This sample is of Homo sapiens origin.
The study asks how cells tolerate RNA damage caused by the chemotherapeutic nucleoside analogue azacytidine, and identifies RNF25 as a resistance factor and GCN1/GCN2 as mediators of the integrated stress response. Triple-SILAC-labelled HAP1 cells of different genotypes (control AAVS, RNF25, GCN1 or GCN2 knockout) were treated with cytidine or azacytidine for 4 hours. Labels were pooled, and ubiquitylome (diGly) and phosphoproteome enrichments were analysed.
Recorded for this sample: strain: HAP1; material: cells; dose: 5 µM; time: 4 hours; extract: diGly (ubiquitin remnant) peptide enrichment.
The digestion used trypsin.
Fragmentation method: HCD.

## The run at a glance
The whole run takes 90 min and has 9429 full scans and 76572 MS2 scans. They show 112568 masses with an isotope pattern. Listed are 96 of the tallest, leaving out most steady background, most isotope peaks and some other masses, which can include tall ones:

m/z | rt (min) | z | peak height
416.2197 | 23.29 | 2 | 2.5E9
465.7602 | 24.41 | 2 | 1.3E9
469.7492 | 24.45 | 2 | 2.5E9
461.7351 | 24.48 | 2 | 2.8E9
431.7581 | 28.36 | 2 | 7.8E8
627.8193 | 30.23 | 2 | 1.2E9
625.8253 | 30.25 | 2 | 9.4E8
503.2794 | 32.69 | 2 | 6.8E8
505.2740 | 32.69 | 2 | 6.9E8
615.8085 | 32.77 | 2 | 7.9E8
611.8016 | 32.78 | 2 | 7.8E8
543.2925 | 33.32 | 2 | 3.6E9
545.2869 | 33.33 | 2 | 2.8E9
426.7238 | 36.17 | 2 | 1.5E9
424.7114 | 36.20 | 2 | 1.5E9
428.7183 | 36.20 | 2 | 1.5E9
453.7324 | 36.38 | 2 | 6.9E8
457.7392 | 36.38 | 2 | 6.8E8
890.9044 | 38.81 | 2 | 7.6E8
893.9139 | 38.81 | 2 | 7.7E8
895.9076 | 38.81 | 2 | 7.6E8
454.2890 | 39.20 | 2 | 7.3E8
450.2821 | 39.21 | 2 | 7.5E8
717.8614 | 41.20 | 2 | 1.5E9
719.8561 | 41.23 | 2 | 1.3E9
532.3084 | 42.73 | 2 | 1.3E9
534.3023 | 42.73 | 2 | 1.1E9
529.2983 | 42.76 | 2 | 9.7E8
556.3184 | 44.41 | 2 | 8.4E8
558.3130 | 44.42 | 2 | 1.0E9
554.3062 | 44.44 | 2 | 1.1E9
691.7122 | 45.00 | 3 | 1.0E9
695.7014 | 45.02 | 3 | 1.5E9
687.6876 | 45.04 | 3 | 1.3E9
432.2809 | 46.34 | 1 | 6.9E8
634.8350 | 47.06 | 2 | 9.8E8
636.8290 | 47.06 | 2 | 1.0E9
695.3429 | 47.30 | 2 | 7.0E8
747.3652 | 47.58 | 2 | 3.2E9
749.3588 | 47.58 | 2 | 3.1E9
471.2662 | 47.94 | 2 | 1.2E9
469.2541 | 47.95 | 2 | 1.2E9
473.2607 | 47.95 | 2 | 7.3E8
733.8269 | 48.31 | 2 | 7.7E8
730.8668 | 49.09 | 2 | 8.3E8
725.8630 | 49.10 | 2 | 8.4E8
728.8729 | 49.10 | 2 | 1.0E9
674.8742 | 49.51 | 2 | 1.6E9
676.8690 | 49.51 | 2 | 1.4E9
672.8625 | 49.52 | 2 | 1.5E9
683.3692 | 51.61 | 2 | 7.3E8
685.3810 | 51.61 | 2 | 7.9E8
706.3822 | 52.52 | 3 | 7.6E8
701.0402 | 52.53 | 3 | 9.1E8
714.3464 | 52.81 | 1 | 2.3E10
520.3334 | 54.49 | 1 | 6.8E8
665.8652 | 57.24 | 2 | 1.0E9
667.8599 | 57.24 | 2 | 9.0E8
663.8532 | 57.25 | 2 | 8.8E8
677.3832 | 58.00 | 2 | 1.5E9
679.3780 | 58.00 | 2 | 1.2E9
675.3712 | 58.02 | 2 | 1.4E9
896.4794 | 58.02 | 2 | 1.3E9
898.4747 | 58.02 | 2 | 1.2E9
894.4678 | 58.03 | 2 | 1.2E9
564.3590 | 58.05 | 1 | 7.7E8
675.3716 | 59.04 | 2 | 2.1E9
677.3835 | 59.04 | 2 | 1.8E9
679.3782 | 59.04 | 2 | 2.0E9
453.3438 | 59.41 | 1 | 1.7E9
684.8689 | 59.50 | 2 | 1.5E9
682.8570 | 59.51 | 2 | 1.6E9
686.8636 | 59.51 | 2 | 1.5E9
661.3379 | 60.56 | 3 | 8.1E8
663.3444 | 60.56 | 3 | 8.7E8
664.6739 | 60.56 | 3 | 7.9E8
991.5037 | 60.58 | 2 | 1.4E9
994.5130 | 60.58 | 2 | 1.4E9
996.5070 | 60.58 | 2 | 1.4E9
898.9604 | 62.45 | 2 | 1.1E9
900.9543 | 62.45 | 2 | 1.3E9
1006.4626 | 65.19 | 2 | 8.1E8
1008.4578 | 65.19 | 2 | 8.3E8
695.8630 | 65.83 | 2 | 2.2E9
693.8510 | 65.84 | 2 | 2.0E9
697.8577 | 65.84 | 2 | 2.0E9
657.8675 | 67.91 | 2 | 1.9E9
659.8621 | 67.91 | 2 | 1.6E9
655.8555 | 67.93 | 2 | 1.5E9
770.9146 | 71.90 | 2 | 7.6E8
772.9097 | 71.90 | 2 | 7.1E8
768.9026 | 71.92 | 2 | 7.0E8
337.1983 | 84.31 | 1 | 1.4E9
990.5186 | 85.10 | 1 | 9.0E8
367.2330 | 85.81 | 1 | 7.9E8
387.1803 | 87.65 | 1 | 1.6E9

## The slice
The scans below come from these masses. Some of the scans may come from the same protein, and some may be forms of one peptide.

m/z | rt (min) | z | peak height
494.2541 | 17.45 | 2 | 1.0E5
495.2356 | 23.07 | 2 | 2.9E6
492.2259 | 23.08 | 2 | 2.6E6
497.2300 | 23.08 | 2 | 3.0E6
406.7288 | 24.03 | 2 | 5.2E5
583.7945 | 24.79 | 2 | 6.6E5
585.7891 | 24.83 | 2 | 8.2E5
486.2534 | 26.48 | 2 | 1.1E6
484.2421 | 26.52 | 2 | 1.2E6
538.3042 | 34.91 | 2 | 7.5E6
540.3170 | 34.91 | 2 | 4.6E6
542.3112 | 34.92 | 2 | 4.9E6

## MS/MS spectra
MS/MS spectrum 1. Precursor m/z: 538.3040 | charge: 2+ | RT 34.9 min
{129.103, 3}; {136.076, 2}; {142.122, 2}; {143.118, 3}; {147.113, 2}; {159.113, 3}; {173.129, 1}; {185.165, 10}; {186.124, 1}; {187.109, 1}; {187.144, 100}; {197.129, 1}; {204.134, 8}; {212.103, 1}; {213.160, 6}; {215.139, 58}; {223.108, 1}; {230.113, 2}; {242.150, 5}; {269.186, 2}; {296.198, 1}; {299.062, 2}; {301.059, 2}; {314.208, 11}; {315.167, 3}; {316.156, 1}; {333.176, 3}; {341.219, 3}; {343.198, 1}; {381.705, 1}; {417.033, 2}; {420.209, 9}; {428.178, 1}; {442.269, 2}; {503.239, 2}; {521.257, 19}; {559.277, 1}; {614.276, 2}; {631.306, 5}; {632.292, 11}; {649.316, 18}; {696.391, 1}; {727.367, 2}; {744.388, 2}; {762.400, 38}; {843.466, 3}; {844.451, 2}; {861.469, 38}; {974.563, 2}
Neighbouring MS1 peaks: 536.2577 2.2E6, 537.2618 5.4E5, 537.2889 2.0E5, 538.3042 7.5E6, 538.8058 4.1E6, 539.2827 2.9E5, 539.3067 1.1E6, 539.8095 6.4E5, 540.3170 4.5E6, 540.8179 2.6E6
Best hit: TLVLQTSEGK (prob. 0.99)
Source protein: Isoform 5 of E3 ubiquitin-protein ligase TRIM9 (TRIM9, Q9C026-5)
Assignments:
* 187.144 = a2
* 215.139 = b2
* 861.469 = y8
* 762.400 = y7
* 521.257 = y5
* 649.316 = y6
* 314.208 = b3
* 632.292 = y6-NH3
* 185.165 = internal LV-CO
* 420.209 = y4
* 204.134 = y2
* 213.160 = internal LV
* 631.306 = y6-H2O
* 242.150 = internal LQ
* 333.176 = y3
* 315.167 = y3-H2O
* 843.466 = y8-H2O
* 129.103 = y1-H2O
* 341.219 = internal VLQ
* 744.388 = y7-H2O
* 442.269 = internal VLQT
* 230.113 = internal QT
* 147.113 = y1
* 187.109 = y2-NH3
* 212.103 = internal QT-H2O
* 343.198 = internal LQT
* 186.124 = y2-H2O
* 296.198 = b3-H2O
* 381.705 = y7^2+
* 197.129 = b2-H2O

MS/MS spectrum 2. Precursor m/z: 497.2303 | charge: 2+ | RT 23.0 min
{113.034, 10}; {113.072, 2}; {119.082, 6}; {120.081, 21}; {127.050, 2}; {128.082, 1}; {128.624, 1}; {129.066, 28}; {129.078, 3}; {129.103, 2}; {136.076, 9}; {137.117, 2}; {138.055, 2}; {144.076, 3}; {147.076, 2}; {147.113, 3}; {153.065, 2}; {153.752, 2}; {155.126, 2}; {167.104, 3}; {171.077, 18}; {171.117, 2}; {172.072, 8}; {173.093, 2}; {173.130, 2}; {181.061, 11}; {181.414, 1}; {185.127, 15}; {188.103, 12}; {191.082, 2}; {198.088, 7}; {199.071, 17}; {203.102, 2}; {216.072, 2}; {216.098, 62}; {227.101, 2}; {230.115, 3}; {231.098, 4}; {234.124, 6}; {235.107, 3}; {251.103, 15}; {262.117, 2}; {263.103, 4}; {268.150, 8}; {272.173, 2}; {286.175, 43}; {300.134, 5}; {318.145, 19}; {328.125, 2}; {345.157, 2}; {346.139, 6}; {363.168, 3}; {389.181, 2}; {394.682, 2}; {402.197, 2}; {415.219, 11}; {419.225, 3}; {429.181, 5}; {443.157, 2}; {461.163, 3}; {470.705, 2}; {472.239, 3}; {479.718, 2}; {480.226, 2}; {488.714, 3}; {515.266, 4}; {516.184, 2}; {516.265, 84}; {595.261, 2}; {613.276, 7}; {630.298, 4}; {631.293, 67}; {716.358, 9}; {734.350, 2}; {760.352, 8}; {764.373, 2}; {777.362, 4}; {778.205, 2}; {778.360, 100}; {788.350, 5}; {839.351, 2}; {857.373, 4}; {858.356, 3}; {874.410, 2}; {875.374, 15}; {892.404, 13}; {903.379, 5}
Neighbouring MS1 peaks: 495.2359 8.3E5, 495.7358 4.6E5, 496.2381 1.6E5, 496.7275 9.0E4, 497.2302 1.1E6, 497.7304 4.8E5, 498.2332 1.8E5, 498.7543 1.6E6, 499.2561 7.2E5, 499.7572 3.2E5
Best hit: TNFDTETR[Label:13C(6)15N(4)] (prob. 0.99)
Source protein: Centrosomal protein of 97 kDa (CEP97, Q8IW35)
Assignments:
* 778.360 = y6
* 516.265 = y4
* 631.293 = y5
* 216.098 = b2
* 286.175 = y2
* 120.081 = immonium F
* 199.071 = b2-NH3
* 185.127 = y1
* 875.374 = y7-NH3
* 892.404 = y7
* 188.103 = a2
* 415.219 = y3
* 760.352 = y6-H2O
* 613.276 = y5-H2O
* 198.088 = b2-H2O
* 234.124 = internal NF-CO
* 346.139 = b3-NH3
* 263.103 = internal FD
* 231.098 = internal TE
* 488.714 = precursor-NH3^2+
* 461.163 = b4-NH3
* 363.168 = b3
* 235.107 = internal FD-CO
* 203.102 = internal TE-CO
* 262.117 = internal NF
* 345.157 = b3-H2O

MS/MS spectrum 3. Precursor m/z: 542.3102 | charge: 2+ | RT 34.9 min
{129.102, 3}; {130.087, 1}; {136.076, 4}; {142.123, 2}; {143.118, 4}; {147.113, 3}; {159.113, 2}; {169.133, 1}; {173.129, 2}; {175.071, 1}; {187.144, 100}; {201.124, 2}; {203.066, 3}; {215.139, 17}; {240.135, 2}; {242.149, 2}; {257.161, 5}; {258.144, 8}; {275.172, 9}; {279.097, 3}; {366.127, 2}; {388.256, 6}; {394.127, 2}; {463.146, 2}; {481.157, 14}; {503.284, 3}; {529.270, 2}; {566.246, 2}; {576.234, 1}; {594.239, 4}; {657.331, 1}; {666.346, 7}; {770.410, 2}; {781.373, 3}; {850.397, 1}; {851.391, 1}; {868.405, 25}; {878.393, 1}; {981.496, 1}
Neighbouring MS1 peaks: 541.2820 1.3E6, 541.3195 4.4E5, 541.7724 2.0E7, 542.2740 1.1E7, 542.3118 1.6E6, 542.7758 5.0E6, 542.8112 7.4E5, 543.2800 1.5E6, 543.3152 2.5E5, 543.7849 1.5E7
Compared with scan 1, this peptide measures about 8.01 Da heavier. Shared peaks include that scan's b2. Shifted by that mass: that scan's y5 to 529.270, y6 to 657.331, y7 to 770.410.
Best hit: TLVLQTSEGK[Label:13C(6)15N(2)] (prob. 0.60) / NKALIGPDQK (prob. 0.05) / other (prob. 0.35)
The fragments do not clearly separate these candidates.
Source protein: Isoform 5 of E3 ubiquitin-protein ligase TRIM9 (TRIM9, Q9C026-5), if the peptide is right
Assignments for the first candidate:
* 187.144 = a2
* 215.139 = b2
* 242.149 = internal LQ
* 770.410 = y7
* 529.270 = y5
* 657.331 = y6

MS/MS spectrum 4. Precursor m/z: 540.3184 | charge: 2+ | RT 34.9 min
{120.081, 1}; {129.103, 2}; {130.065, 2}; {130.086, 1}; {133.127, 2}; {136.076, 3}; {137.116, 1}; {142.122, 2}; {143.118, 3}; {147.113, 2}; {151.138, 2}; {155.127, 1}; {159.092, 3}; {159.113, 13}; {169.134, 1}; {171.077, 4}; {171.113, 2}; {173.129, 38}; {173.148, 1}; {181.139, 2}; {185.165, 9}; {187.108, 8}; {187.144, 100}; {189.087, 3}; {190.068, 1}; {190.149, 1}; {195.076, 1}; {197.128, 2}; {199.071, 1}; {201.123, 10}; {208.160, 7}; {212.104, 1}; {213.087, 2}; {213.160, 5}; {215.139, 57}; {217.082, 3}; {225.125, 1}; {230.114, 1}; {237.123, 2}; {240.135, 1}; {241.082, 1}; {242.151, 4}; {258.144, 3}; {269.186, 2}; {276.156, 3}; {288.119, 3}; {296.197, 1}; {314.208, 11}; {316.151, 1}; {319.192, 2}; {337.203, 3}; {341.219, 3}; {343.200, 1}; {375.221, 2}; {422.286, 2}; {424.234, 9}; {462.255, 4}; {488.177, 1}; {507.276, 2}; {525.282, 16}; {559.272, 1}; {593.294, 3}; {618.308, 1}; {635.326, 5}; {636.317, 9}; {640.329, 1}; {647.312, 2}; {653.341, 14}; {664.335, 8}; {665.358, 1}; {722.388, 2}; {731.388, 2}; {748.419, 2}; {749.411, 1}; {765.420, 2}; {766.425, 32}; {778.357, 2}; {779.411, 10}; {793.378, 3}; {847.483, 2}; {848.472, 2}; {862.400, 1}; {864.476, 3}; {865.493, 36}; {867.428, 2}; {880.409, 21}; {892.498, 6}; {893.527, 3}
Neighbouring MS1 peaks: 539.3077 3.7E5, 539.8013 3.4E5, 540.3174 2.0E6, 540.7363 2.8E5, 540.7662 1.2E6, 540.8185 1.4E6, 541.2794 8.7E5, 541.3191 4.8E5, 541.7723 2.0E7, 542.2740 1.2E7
Relative to scan 1, the neutral mass is about 4.03 Da heavier. Shared peaks include scan 1's b2 and b3. Moved by the same mass: that scan's y1 to 151.138, y2 to 208.160, y3 to 337.203, y4 to 424.234, y5 to 525.282.
Best hit: TLVLQTSEGK[Label:2H(4)] (prob. 0.99)
Source protein: Isoform 5 of E3 ubiquitin-protein ligase TRIM9 (TRIM9, Q9C026-5)
Assignments:
* 187.144 = a2
* 215.139 = b2
* 865.493 = y8
* 766.425 = y7
* 525.282 = y5
* 653.341 = y6
* 314.208 = b3
* 636.317 = y6-NH3
* 185.165 = internal LV-CO
* 424.234 = y4
* 208.160 = y2
* 213.160 = internal LV
* 635.326 = y6-H2O
* 171.077 = internal TS-H2O
* 242.151 = internal LQ
* 217.082 = internal SE
* 337.203 = y3
* 189.087 = internal TS
* 341.219 = internal VLQ
* 847.483 = y8-H2O
* 319.192 = y3-H2O
* 133.127 = y1-H2O
* 748.419 = y7-H2O
* 151.138 = y1
* 848.472 = y8-NH3
* 507.276 = y5-H2O
* 197.128 = b2-H2O
* 230.114 = internal QT
* 199.071 = internal SE-H2O
* 190.149 = y2-H2O
* 343.200 = internal LQT
* 296.197 = b3-H2O
* 212.104 = internal QT-H2O

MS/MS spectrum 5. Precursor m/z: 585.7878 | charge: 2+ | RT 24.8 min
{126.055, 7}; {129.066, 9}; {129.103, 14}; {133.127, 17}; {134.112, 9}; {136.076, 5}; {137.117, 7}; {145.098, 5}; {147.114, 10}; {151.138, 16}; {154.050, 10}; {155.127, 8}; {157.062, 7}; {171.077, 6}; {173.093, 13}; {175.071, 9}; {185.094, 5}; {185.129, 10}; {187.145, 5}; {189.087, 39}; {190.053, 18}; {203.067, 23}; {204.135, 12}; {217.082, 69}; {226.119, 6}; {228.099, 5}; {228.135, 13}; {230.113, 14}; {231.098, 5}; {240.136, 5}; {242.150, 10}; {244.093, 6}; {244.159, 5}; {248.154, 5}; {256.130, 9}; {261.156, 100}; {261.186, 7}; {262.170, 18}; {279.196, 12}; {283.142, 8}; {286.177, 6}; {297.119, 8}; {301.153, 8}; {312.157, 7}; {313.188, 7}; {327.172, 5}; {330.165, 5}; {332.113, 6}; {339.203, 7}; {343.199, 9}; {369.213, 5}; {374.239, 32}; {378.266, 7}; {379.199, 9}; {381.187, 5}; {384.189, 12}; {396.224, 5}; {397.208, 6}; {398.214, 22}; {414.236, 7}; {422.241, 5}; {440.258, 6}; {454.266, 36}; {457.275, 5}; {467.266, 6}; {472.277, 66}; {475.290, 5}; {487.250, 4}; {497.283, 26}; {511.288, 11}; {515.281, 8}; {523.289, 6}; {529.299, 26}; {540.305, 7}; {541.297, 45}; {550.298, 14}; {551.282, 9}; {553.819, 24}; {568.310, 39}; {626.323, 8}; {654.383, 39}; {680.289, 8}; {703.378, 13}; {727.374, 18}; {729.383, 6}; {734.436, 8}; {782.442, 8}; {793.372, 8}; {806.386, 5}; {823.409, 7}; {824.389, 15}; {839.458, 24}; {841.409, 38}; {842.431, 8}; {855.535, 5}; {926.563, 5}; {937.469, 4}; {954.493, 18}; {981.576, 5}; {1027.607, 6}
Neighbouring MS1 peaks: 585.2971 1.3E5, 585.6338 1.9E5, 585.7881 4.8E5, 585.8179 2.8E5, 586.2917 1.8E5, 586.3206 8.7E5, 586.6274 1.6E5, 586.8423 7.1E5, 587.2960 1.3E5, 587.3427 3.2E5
Best hit: SEINTEVNEK[Label:13C(6)15N(2)] (prob. 0.99)
Source protein: Centrosomal protein of 97 kDa (CEP97, Q8IW35)
Assignments:
* 217.082 = b2
* 189.087 = a2
* 841.409 = y7
* 497.283 = y4
* 398.214 = y3
* 727.374 = y6
* 954.493 = y8
* 824.389 = y7-NH3
* 626.323 = y5
* 155.127 = y1
* 823.409 = y7-H2O
* 137.117 = y1-H2O
* 312.157 = b3-H2O
* 330.165 = b3
* 381.187 = y3-NH3
* 937.469 = y8-NH3

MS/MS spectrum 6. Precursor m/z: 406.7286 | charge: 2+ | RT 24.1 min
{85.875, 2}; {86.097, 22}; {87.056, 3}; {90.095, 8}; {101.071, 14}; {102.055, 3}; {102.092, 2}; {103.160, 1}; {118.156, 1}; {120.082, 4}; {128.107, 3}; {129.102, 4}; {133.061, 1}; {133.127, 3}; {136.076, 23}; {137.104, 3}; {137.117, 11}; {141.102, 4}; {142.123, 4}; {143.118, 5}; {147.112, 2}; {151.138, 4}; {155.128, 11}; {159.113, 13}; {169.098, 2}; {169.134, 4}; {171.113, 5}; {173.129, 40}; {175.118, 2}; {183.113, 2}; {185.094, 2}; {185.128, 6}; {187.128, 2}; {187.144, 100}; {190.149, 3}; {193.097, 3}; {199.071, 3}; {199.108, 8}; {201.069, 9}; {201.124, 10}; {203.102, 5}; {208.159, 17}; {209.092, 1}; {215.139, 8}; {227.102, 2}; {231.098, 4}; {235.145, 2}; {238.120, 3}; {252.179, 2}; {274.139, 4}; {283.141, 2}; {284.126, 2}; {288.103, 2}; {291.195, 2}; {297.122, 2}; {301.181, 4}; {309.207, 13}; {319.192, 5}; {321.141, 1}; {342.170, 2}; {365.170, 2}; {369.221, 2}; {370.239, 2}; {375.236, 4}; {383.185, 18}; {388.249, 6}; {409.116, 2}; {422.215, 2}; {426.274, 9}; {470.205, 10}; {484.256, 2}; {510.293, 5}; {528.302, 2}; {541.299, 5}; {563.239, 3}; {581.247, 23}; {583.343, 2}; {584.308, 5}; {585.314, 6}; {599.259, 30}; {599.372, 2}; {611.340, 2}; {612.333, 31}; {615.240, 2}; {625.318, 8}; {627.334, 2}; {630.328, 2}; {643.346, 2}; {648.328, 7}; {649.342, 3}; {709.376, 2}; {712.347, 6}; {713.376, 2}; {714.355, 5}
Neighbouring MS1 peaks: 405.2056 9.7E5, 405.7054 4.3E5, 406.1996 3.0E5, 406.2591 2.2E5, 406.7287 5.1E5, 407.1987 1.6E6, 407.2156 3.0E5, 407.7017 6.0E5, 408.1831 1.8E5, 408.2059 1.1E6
Best hit: VTADQLR[Label:13C(6)15N(4)] (prob. 0.75) / other (prob. 0.25)
Source protein: Endothelin-converting enzyme 1 (ECE1, P42892), if the peptide is right
Assignments:
* 173.129 = a2
* 612.333 = y5
* 86.097 = immonium L/I
* 101.071 = immonium Q
* 201.124 = b2
* 426.274 = y3
* 185.128 = y1
* 541.299 = y4
* 183.113 = b2-H2O
* 713.376 = y6

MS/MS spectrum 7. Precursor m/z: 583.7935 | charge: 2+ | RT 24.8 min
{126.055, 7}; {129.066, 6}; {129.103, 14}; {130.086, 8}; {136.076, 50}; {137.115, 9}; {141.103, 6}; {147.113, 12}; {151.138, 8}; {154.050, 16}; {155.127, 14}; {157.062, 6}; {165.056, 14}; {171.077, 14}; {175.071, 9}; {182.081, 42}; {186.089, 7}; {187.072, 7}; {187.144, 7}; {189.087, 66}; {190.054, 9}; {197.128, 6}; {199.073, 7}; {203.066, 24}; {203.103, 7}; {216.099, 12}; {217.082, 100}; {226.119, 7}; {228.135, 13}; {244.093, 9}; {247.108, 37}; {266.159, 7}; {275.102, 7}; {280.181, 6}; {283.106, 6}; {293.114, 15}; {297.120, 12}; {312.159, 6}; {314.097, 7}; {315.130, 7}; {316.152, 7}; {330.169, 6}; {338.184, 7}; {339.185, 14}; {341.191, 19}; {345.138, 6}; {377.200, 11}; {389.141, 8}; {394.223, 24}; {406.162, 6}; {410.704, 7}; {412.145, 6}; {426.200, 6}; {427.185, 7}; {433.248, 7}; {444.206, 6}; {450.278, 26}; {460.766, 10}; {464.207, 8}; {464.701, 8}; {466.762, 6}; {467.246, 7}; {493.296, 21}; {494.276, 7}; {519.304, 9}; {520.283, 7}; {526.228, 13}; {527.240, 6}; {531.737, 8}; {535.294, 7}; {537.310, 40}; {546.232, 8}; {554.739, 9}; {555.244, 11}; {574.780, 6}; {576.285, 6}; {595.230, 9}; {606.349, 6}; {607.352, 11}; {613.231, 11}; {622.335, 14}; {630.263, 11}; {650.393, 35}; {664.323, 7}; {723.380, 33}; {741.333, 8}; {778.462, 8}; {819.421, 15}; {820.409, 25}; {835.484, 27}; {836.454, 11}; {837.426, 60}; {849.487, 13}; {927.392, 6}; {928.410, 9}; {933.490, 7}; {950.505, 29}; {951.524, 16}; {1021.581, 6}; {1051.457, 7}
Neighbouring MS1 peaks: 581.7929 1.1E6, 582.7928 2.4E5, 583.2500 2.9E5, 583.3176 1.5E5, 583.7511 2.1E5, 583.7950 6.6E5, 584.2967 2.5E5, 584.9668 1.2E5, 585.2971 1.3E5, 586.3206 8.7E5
Compared with scan 5, the neutral mass is about 3.99 Da lighter. Recurring here: scan 5's b2 and b3. Moved by the same mass: that scan's y1 to 151.138, y3 to 394.223, y4 to 493.296, y5 to 622.335, y6 to 723.380.
Best hit: SEINTEVNEK[Label:2H(4)] (prob. 0.99)
Source protein: Centrosomal protein of 97 kDa (CEP97, Q8IW35)
Assignments:
* 217.082 = b2
* 189.087 = a2
* 837.426 = y7
* 723.380 = y6
* 950.505 = y8
* 820.409 = y7-NH3
* 394.223 = y3
* 493.296 = y4
* 819.421 = y7-H2O
* 622.335 = y5
* 377.200 = y3-NH3
* 151.138 = y1
* 933.490 = y8-NH3
* 410.704 = y7-NH3^2+
* 199.073 = b2-H2O
* 467.246 = y8-NH3^2+
* 427.185 = b4-NH3
* 280.181 = y2
* 312.159 = b3-H2O
* 527.240 = b5-H2O
* 426.200 = b4-H2O
* 345.138 = internal NTE
* 444.206 = b4
* 330.169 = b3

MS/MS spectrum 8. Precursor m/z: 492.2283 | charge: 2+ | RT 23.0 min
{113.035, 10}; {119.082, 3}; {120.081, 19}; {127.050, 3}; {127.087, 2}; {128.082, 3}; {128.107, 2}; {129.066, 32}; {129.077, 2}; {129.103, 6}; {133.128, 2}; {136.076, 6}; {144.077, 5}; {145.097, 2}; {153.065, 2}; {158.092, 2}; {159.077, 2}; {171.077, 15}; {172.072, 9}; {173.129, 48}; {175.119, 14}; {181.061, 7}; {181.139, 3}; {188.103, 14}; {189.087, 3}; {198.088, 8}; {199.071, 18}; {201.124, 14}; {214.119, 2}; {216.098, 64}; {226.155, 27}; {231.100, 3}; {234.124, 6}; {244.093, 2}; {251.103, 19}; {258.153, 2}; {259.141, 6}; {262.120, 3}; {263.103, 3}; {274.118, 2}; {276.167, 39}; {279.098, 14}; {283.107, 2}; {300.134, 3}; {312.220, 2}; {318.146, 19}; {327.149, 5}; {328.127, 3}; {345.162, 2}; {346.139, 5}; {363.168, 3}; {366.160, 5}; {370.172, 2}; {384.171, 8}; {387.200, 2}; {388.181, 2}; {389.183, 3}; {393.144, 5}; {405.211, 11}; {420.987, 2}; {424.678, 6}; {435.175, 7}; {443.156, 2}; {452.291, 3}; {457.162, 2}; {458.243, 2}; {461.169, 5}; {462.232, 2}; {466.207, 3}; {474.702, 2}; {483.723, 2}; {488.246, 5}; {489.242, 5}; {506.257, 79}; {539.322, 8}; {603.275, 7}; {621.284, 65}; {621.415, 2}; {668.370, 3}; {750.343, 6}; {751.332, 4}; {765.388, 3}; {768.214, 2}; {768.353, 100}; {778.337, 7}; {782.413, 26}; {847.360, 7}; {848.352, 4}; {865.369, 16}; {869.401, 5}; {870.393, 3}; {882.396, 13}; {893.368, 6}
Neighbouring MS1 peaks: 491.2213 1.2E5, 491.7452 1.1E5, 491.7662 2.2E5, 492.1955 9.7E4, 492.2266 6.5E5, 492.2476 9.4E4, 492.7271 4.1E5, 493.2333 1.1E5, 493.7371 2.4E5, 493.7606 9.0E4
Compared with scan 2, the neutral mass is about 10.00 Da lighter. The peaks in common include scan 2's b2 and b3. Moved by the same mass: that scan's y1 to 175.119, y2 to 276.167, y3 to 405.211, y4 to 506.257, y5 to 621.284.
Best hit: TNFDTETR (prob. 0.99)
Source protein: Centrosomal protein of 97 kDa (CEP97, Q8IW35)
Assignments:
* 768.353 = y6
* 506.257 = y4
* 621.284 = y5
* 216.098 = b2
* 276.167 = y2
* 120.081 = immonium F
* 199.071 = b2-NH3
* 865.369 = y7-NH3
* 175.119 = y1
* 188.103 = a2
* 882.396 = y7
* 405.211 = y3
* 198.088 = b2-H2O
* 603.275 = y5-H2O
* 234.124 = internal NF-CO
* 259.141 = y2-NH3
* 750.343 = y6-H2O
* 346.139 = b3-NH3
* 461.169 = b4-NH3
* 488.246 = y4-H2O
* 751.332 = y6-NH3
* 263.103 = internal FD
* 262.120 = internal NF
* 231.100 = internal TE
* 363.168 = b3
* 158.092 = y1-NH3
* 388.181 = y3-NH3
* 258.153 = y2-H2O
* 387.200 = y3-H2O

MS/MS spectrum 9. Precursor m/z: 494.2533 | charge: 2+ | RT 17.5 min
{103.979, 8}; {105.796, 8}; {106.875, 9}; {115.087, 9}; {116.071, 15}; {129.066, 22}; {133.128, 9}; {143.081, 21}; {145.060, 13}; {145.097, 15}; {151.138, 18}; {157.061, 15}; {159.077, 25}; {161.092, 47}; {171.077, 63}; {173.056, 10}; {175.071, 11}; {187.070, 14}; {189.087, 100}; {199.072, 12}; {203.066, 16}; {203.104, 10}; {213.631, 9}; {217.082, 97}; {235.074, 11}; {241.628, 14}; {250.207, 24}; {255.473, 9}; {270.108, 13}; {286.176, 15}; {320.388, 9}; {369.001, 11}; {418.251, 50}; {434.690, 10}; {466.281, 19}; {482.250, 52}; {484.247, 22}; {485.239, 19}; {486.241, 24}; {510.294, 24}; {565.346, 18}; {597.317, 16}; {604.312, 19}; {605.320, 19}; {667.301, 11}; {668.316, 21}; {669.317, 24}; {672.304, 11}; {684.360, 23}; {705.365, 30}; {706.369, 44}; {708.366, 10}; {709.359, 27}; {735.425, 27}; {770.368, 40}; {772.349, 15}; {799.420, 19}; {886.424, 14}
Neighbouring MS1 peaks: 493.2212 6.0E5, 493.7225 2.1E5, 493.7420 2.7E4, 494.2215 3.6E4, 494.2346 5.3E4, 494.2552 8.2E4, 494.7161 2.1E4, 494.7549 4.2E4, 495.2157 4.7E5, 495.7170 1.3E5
Best hit: TSSM[Oxidation]VSEVK[Label:2H(4)] (prob. 0.99)
Source protein: Tumor necrosis factor receptor superfamily member 19L (RELT, Q969Z4)
Assignments:
* 189.087 = b2
* 171.077 = b2-H2O
* 161.092 = a2
* 250.207 = y2
* 799.420 = y7
* 466.281 = y4
* 151.138 = y1
* 565.346 = y5
* 133.128 = y1-H2O

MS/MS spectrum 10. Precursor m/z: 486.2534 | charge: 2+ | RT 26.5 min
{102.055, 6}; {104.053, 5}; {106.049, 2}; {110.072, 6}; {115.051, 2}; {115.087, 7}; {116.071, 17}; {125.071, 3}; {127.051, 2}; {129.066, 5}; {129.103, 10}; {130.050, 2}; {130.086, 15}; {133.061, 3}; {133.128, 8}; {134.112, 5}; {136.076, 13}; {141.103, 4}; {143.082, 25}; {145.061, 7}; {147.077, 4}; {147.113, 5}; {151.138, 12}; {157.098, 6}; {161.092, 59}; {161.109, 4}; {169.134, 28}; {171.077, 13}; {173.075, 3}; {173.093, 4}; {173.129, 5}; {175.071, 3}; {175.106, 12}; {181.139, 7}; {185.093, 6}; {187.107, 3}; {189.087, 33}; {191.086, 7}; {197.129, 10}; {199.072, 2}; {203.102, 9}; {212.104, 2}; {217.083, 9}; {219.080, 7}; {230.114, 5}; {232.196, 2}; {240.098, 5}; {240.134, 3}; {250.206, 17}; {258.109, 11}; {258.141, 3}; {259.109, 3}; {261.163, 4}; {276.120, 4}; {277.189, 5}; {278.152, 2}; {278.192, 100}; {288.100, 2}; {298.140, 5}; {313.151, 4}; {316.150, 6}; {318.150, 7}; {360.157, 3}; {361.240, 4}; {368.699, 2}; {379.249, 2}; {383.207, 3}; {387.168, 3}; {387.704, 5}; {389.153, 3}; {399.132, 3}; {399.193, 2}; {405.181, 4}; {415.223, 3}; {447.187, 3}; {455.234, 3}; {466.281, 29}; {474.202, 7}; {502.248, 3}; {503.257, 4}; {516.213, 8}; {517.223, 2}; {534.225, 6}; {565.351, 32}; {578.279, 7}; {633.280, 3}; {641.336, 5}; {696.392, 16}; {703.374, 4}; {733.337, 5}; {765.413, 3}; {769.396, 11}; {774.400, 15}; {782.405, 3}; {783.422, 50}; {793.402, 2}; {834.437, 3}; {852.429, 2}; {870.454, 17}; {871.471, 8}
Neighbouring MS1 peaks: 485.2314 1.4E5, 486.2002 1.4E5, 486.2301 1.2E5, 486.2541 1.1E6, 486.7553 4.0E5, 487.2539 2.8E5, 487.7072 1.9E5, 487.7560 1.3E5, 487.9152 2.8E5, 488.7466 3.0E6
Against scan 9, this peptide measures about 16.00 Da lighter. Recurring here: that scan's b2, y1, y2, y4 and y5. Shifted by that mass: that scan's y7 to 783.422.
Best hit: TSSMVSEVK[Label:2H(4)] (prob. 0.99)
Source protein: Tumor necrosis factor receptor superfamily member 19L (RELT, Q969Z4)
Assignments:
* 161.092 = a2
* 783.422 = y7
* 189.087 = b2
* 565.351 = y5
* 466.281 = y4
* 250.206 = y2
* 870.454 = y8
* 696.392 = y6
* 171.077 = b2-H2O
* 151.138 = y1
* 258.109 = b3-H2O
* 133.128 = y1-H2O
* 318.150 = internal SMV
* 102.055 = immonium E
* 316.150 = internal VSE
* 134.112 = y1-NH3
* 298.140 = internal VSE-H2O
* 104.053 = immonium M
* 361.240 = y3-H2O
* 276.120 = b3
* 405.181 = internal SSMV
* 765.413 = y7-H2O
* 383.207 = y7-H2O^2+
* 389.153 = b4-H2O
* 379.249 = y3
* 232.196 = y2-H2O

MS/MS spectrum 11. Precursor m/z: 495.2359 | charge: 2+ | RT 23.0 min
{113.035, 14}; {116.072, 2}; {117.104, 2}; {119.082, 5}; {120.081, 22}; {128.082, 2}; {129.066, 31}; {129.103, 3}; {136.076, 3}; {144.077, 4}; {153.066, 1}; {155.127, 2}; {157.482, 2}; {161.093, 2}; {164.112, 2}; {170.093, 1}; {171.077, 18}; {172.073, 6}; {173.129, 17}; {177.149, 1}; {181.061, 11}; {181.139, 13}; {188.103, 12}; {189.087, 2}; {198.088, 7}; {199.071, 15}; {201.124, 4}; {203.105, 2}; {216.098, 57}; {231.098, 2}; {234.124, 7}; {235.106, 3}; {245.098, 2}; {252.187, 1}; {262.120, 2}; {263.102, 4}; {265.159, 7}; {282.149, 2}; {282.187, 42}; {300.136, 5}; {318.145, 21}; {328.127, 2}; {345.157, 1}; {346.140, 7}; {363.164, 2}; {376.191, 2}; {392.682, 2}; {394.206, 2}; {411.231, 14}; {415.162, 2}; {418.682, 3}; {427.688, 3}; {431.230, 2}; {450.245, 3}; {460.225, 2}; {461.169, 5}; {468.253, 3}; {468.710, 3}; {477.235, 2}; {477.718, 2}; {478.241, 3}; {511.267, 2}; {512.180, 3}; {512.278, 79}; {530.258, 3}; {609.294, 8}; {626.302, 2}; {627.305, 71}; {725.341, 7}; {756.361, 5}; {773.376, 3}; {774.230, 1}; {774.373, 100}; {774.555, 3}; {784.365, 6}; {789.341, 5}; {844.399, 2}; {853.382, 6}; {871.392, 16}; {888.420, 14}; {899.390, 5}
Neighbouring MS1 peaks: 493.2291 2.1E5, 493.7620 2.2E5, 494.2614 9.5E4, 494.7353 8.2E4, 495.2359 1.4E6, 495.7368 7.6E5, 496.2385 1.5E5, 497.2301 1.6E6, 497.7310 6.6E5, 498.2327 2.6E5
Compared with scan 8, this peptide measures about 6.02 Da heavier. Shared peaks include that scan's b2 and b3. Shifted by that mass: that scan's y1 to 181.139, y2 to 282.187, y3 to 411.231, y4 to 512.278, y5 to 627.305.
Best hit: TNFDTETR[Label:13C(6)] (prob. 0.99)
Source protein: Centrosomal protein of 97 kDa (CEP97, Q8IW35)
Assignments:
* 774.373 = y6
* 512.278 = y4
* 627.305 = y5
* 216.098 = b2
* 282.187 = y2
* 120.081 = immonium F
* 871.392 = y7-NH3
* 199.071 = b2-NH3
* 888.420 = y7
* 411.231 = y3
* 181.139 = y1
* 188.103 = a2
* 609.294 = y5-H2O
* 265.159 = y2-NH3
* 234.124 = internal NF-CO
* 346.140 = b3-NH3
* 198.088 = b2-H2O
* 461.169 = b4-NH3
* 756.361 = y6-H2O
* 263.102 = internal FD
* 235.106 = internal FD-CO
* 363.164 = b3
* 262.120 = internal NF
* 164.112 = y1-NH3
* 231.098 = internal TE
* 394.206 = y3-NH3
* 203.105 = internal TE-CO
* 345.157 = b3-H2O

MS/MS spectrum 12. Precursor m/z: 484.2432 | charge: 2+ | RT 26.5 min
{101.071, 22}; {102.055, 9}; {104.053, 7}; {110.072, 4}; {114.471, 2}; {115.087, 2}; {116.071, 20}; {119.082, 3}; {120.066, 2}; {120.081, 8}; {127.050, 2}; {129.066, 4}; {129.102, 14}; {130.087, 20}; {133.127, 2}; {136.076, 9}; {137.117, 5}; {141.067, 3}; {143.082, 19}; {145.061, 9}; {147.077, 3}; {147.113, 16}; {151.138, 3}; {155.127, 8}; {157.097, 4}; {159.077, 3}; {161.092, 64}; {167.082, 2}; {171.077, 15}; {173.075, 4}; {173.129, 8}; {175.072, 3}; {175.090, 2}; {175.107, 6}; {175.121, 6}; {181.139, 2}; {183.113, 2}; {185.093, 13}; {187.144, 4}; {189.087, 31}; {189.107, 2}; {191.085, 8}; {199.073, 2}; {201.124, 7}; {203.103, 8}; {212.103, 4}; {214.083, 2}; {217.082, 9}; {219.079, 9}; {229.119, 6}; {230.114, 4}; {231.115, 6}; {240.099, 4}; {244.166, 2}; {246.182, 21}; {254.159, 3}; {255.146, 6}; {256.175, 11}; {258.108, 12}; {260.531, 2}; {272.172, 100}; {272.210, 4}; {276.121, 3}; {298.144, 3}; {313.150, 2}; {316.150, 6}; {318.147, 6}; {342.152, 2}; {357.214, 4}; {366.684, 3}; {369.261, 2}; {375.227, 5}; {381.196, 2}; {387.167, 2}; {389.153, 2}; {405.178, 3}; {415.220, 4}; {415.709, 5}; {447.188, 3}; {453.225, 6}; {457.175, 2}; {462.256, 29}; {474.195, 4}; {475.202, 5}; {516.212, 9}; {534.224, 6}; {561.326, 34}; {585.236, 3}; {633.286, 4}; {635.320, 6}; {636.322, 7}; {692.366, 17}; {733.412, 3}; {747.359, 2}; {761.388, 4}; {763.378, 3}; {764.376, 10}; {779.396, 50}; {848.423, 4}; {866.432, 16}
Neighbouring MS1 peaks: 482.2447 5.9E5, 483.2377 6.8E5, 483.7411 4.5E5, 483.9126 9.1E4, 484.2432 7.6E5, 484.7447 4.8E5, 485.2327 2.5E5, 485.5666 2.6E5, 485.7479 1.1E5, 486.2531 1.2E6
Against scan 10, this peptide measures about 4.02 Da lighter. The peaks in common include scan 10's b2 and b3. Moved by the same mass: scan 10's y1 to 147.113, y2 to 246.182, y3 to 375.227, y4 to 462.256, y5 to 561.326.
Best hit: TSSMVSEVK (prob. 0.99)
Source protein: Tumor necrosis factor receptor superfamily member 19L (RELT, Q969Z4)
Assignments:
* 161.092 = a2
* 779.396 = y7
* 561.326 = y5
* 189.087 = b2
* 462.256 = y4
* 246.182 = y2
* 130.087 = y1-NH3
* 692.366 = y6
* 866.432 = y8
* 147.113 = y1
* 171.077 = b2-H2O
* 129.102 = y1-H2O
* 258.108 = b3-H2O
* 219.079 = internal SM
* 102.055 = immonium E
* 217.082 = internal SE
* 191.085 = internal SM-CO
* 104.053 = immonium M
* 201.124 = internal EV-CO
* 229.119 = internal EV
* 318.147 = internal SMV
* 231.115 = internal MV
* 316.150 = internal VSE
* 375.227 = y3
* 848.423 = y8-H2O
* 357.214 = y3-H2O
* 761.388 = y7-H2O
* 415.220 = internal VSEV
* 175.072 = internal SS
* 147.077 = internal SS-CO
* 276.121 = b3
* 405.178 = internal SSMV
* 389.153 = b4-H2O
* 199.073 = internal SE-H2O
* 381.196 = y7-H2O^2+

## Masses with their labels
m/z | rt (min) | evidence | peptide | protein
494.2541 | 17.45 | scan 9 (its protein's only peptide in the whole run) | TSSM[Oxidation]VSEVK[Label:2H(4)] | RELT (rests on one peptide)
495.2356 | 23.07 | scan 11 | TNFDTETR[Label:13C(6)] | CEP97
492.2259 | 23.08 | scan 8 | TNFDTETR | CEP97
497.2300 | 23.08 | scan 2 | TNFDTETR[Label:13C(6)15N(4)] | CEP97
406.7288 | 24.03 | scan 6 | VTADQLR[Label:13C(6)15N(4)] (uncertain) | ECE1, if the peptide is right
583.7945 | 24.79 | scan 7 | SEINTEVNEK[Label:2H(4)] | CEP97
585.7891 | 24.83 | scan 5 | SEINTEVNEK[Label:13C(6)15N(2)] | CEP97
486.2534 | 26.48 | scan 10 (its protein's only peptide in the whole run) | TSSMVSEVK[Label:2H(4)] | RELT (rests on one peptide)
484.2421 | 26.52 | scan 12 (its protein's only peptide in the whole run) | TSSMVSEVK | RELT (rests on one peptide)
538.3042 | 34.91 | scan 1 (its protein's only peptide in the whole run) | TLVLQTSEGK | TRIM9 (rests on one peptide)
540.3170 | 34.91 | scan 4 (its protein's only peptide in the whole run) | TLVLQTSEGK[Label:2H(4)] | TRIM9 (rests on one peptide)
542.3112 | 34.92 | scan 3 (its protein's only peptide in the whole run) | TLVLQTSEGK[Label:13C(6)15N(2)] (uncertain) | TRIM9, if the peptide is right (rests on one peptide)

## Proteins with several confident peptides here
- Scans 2, 5, 7, 8 and 11: 2 peptides of Centrosomal protein of 97 kDa (CEP97, Q8IW35). These scans cover residues 469-478 and 789-796 of its 865 residues.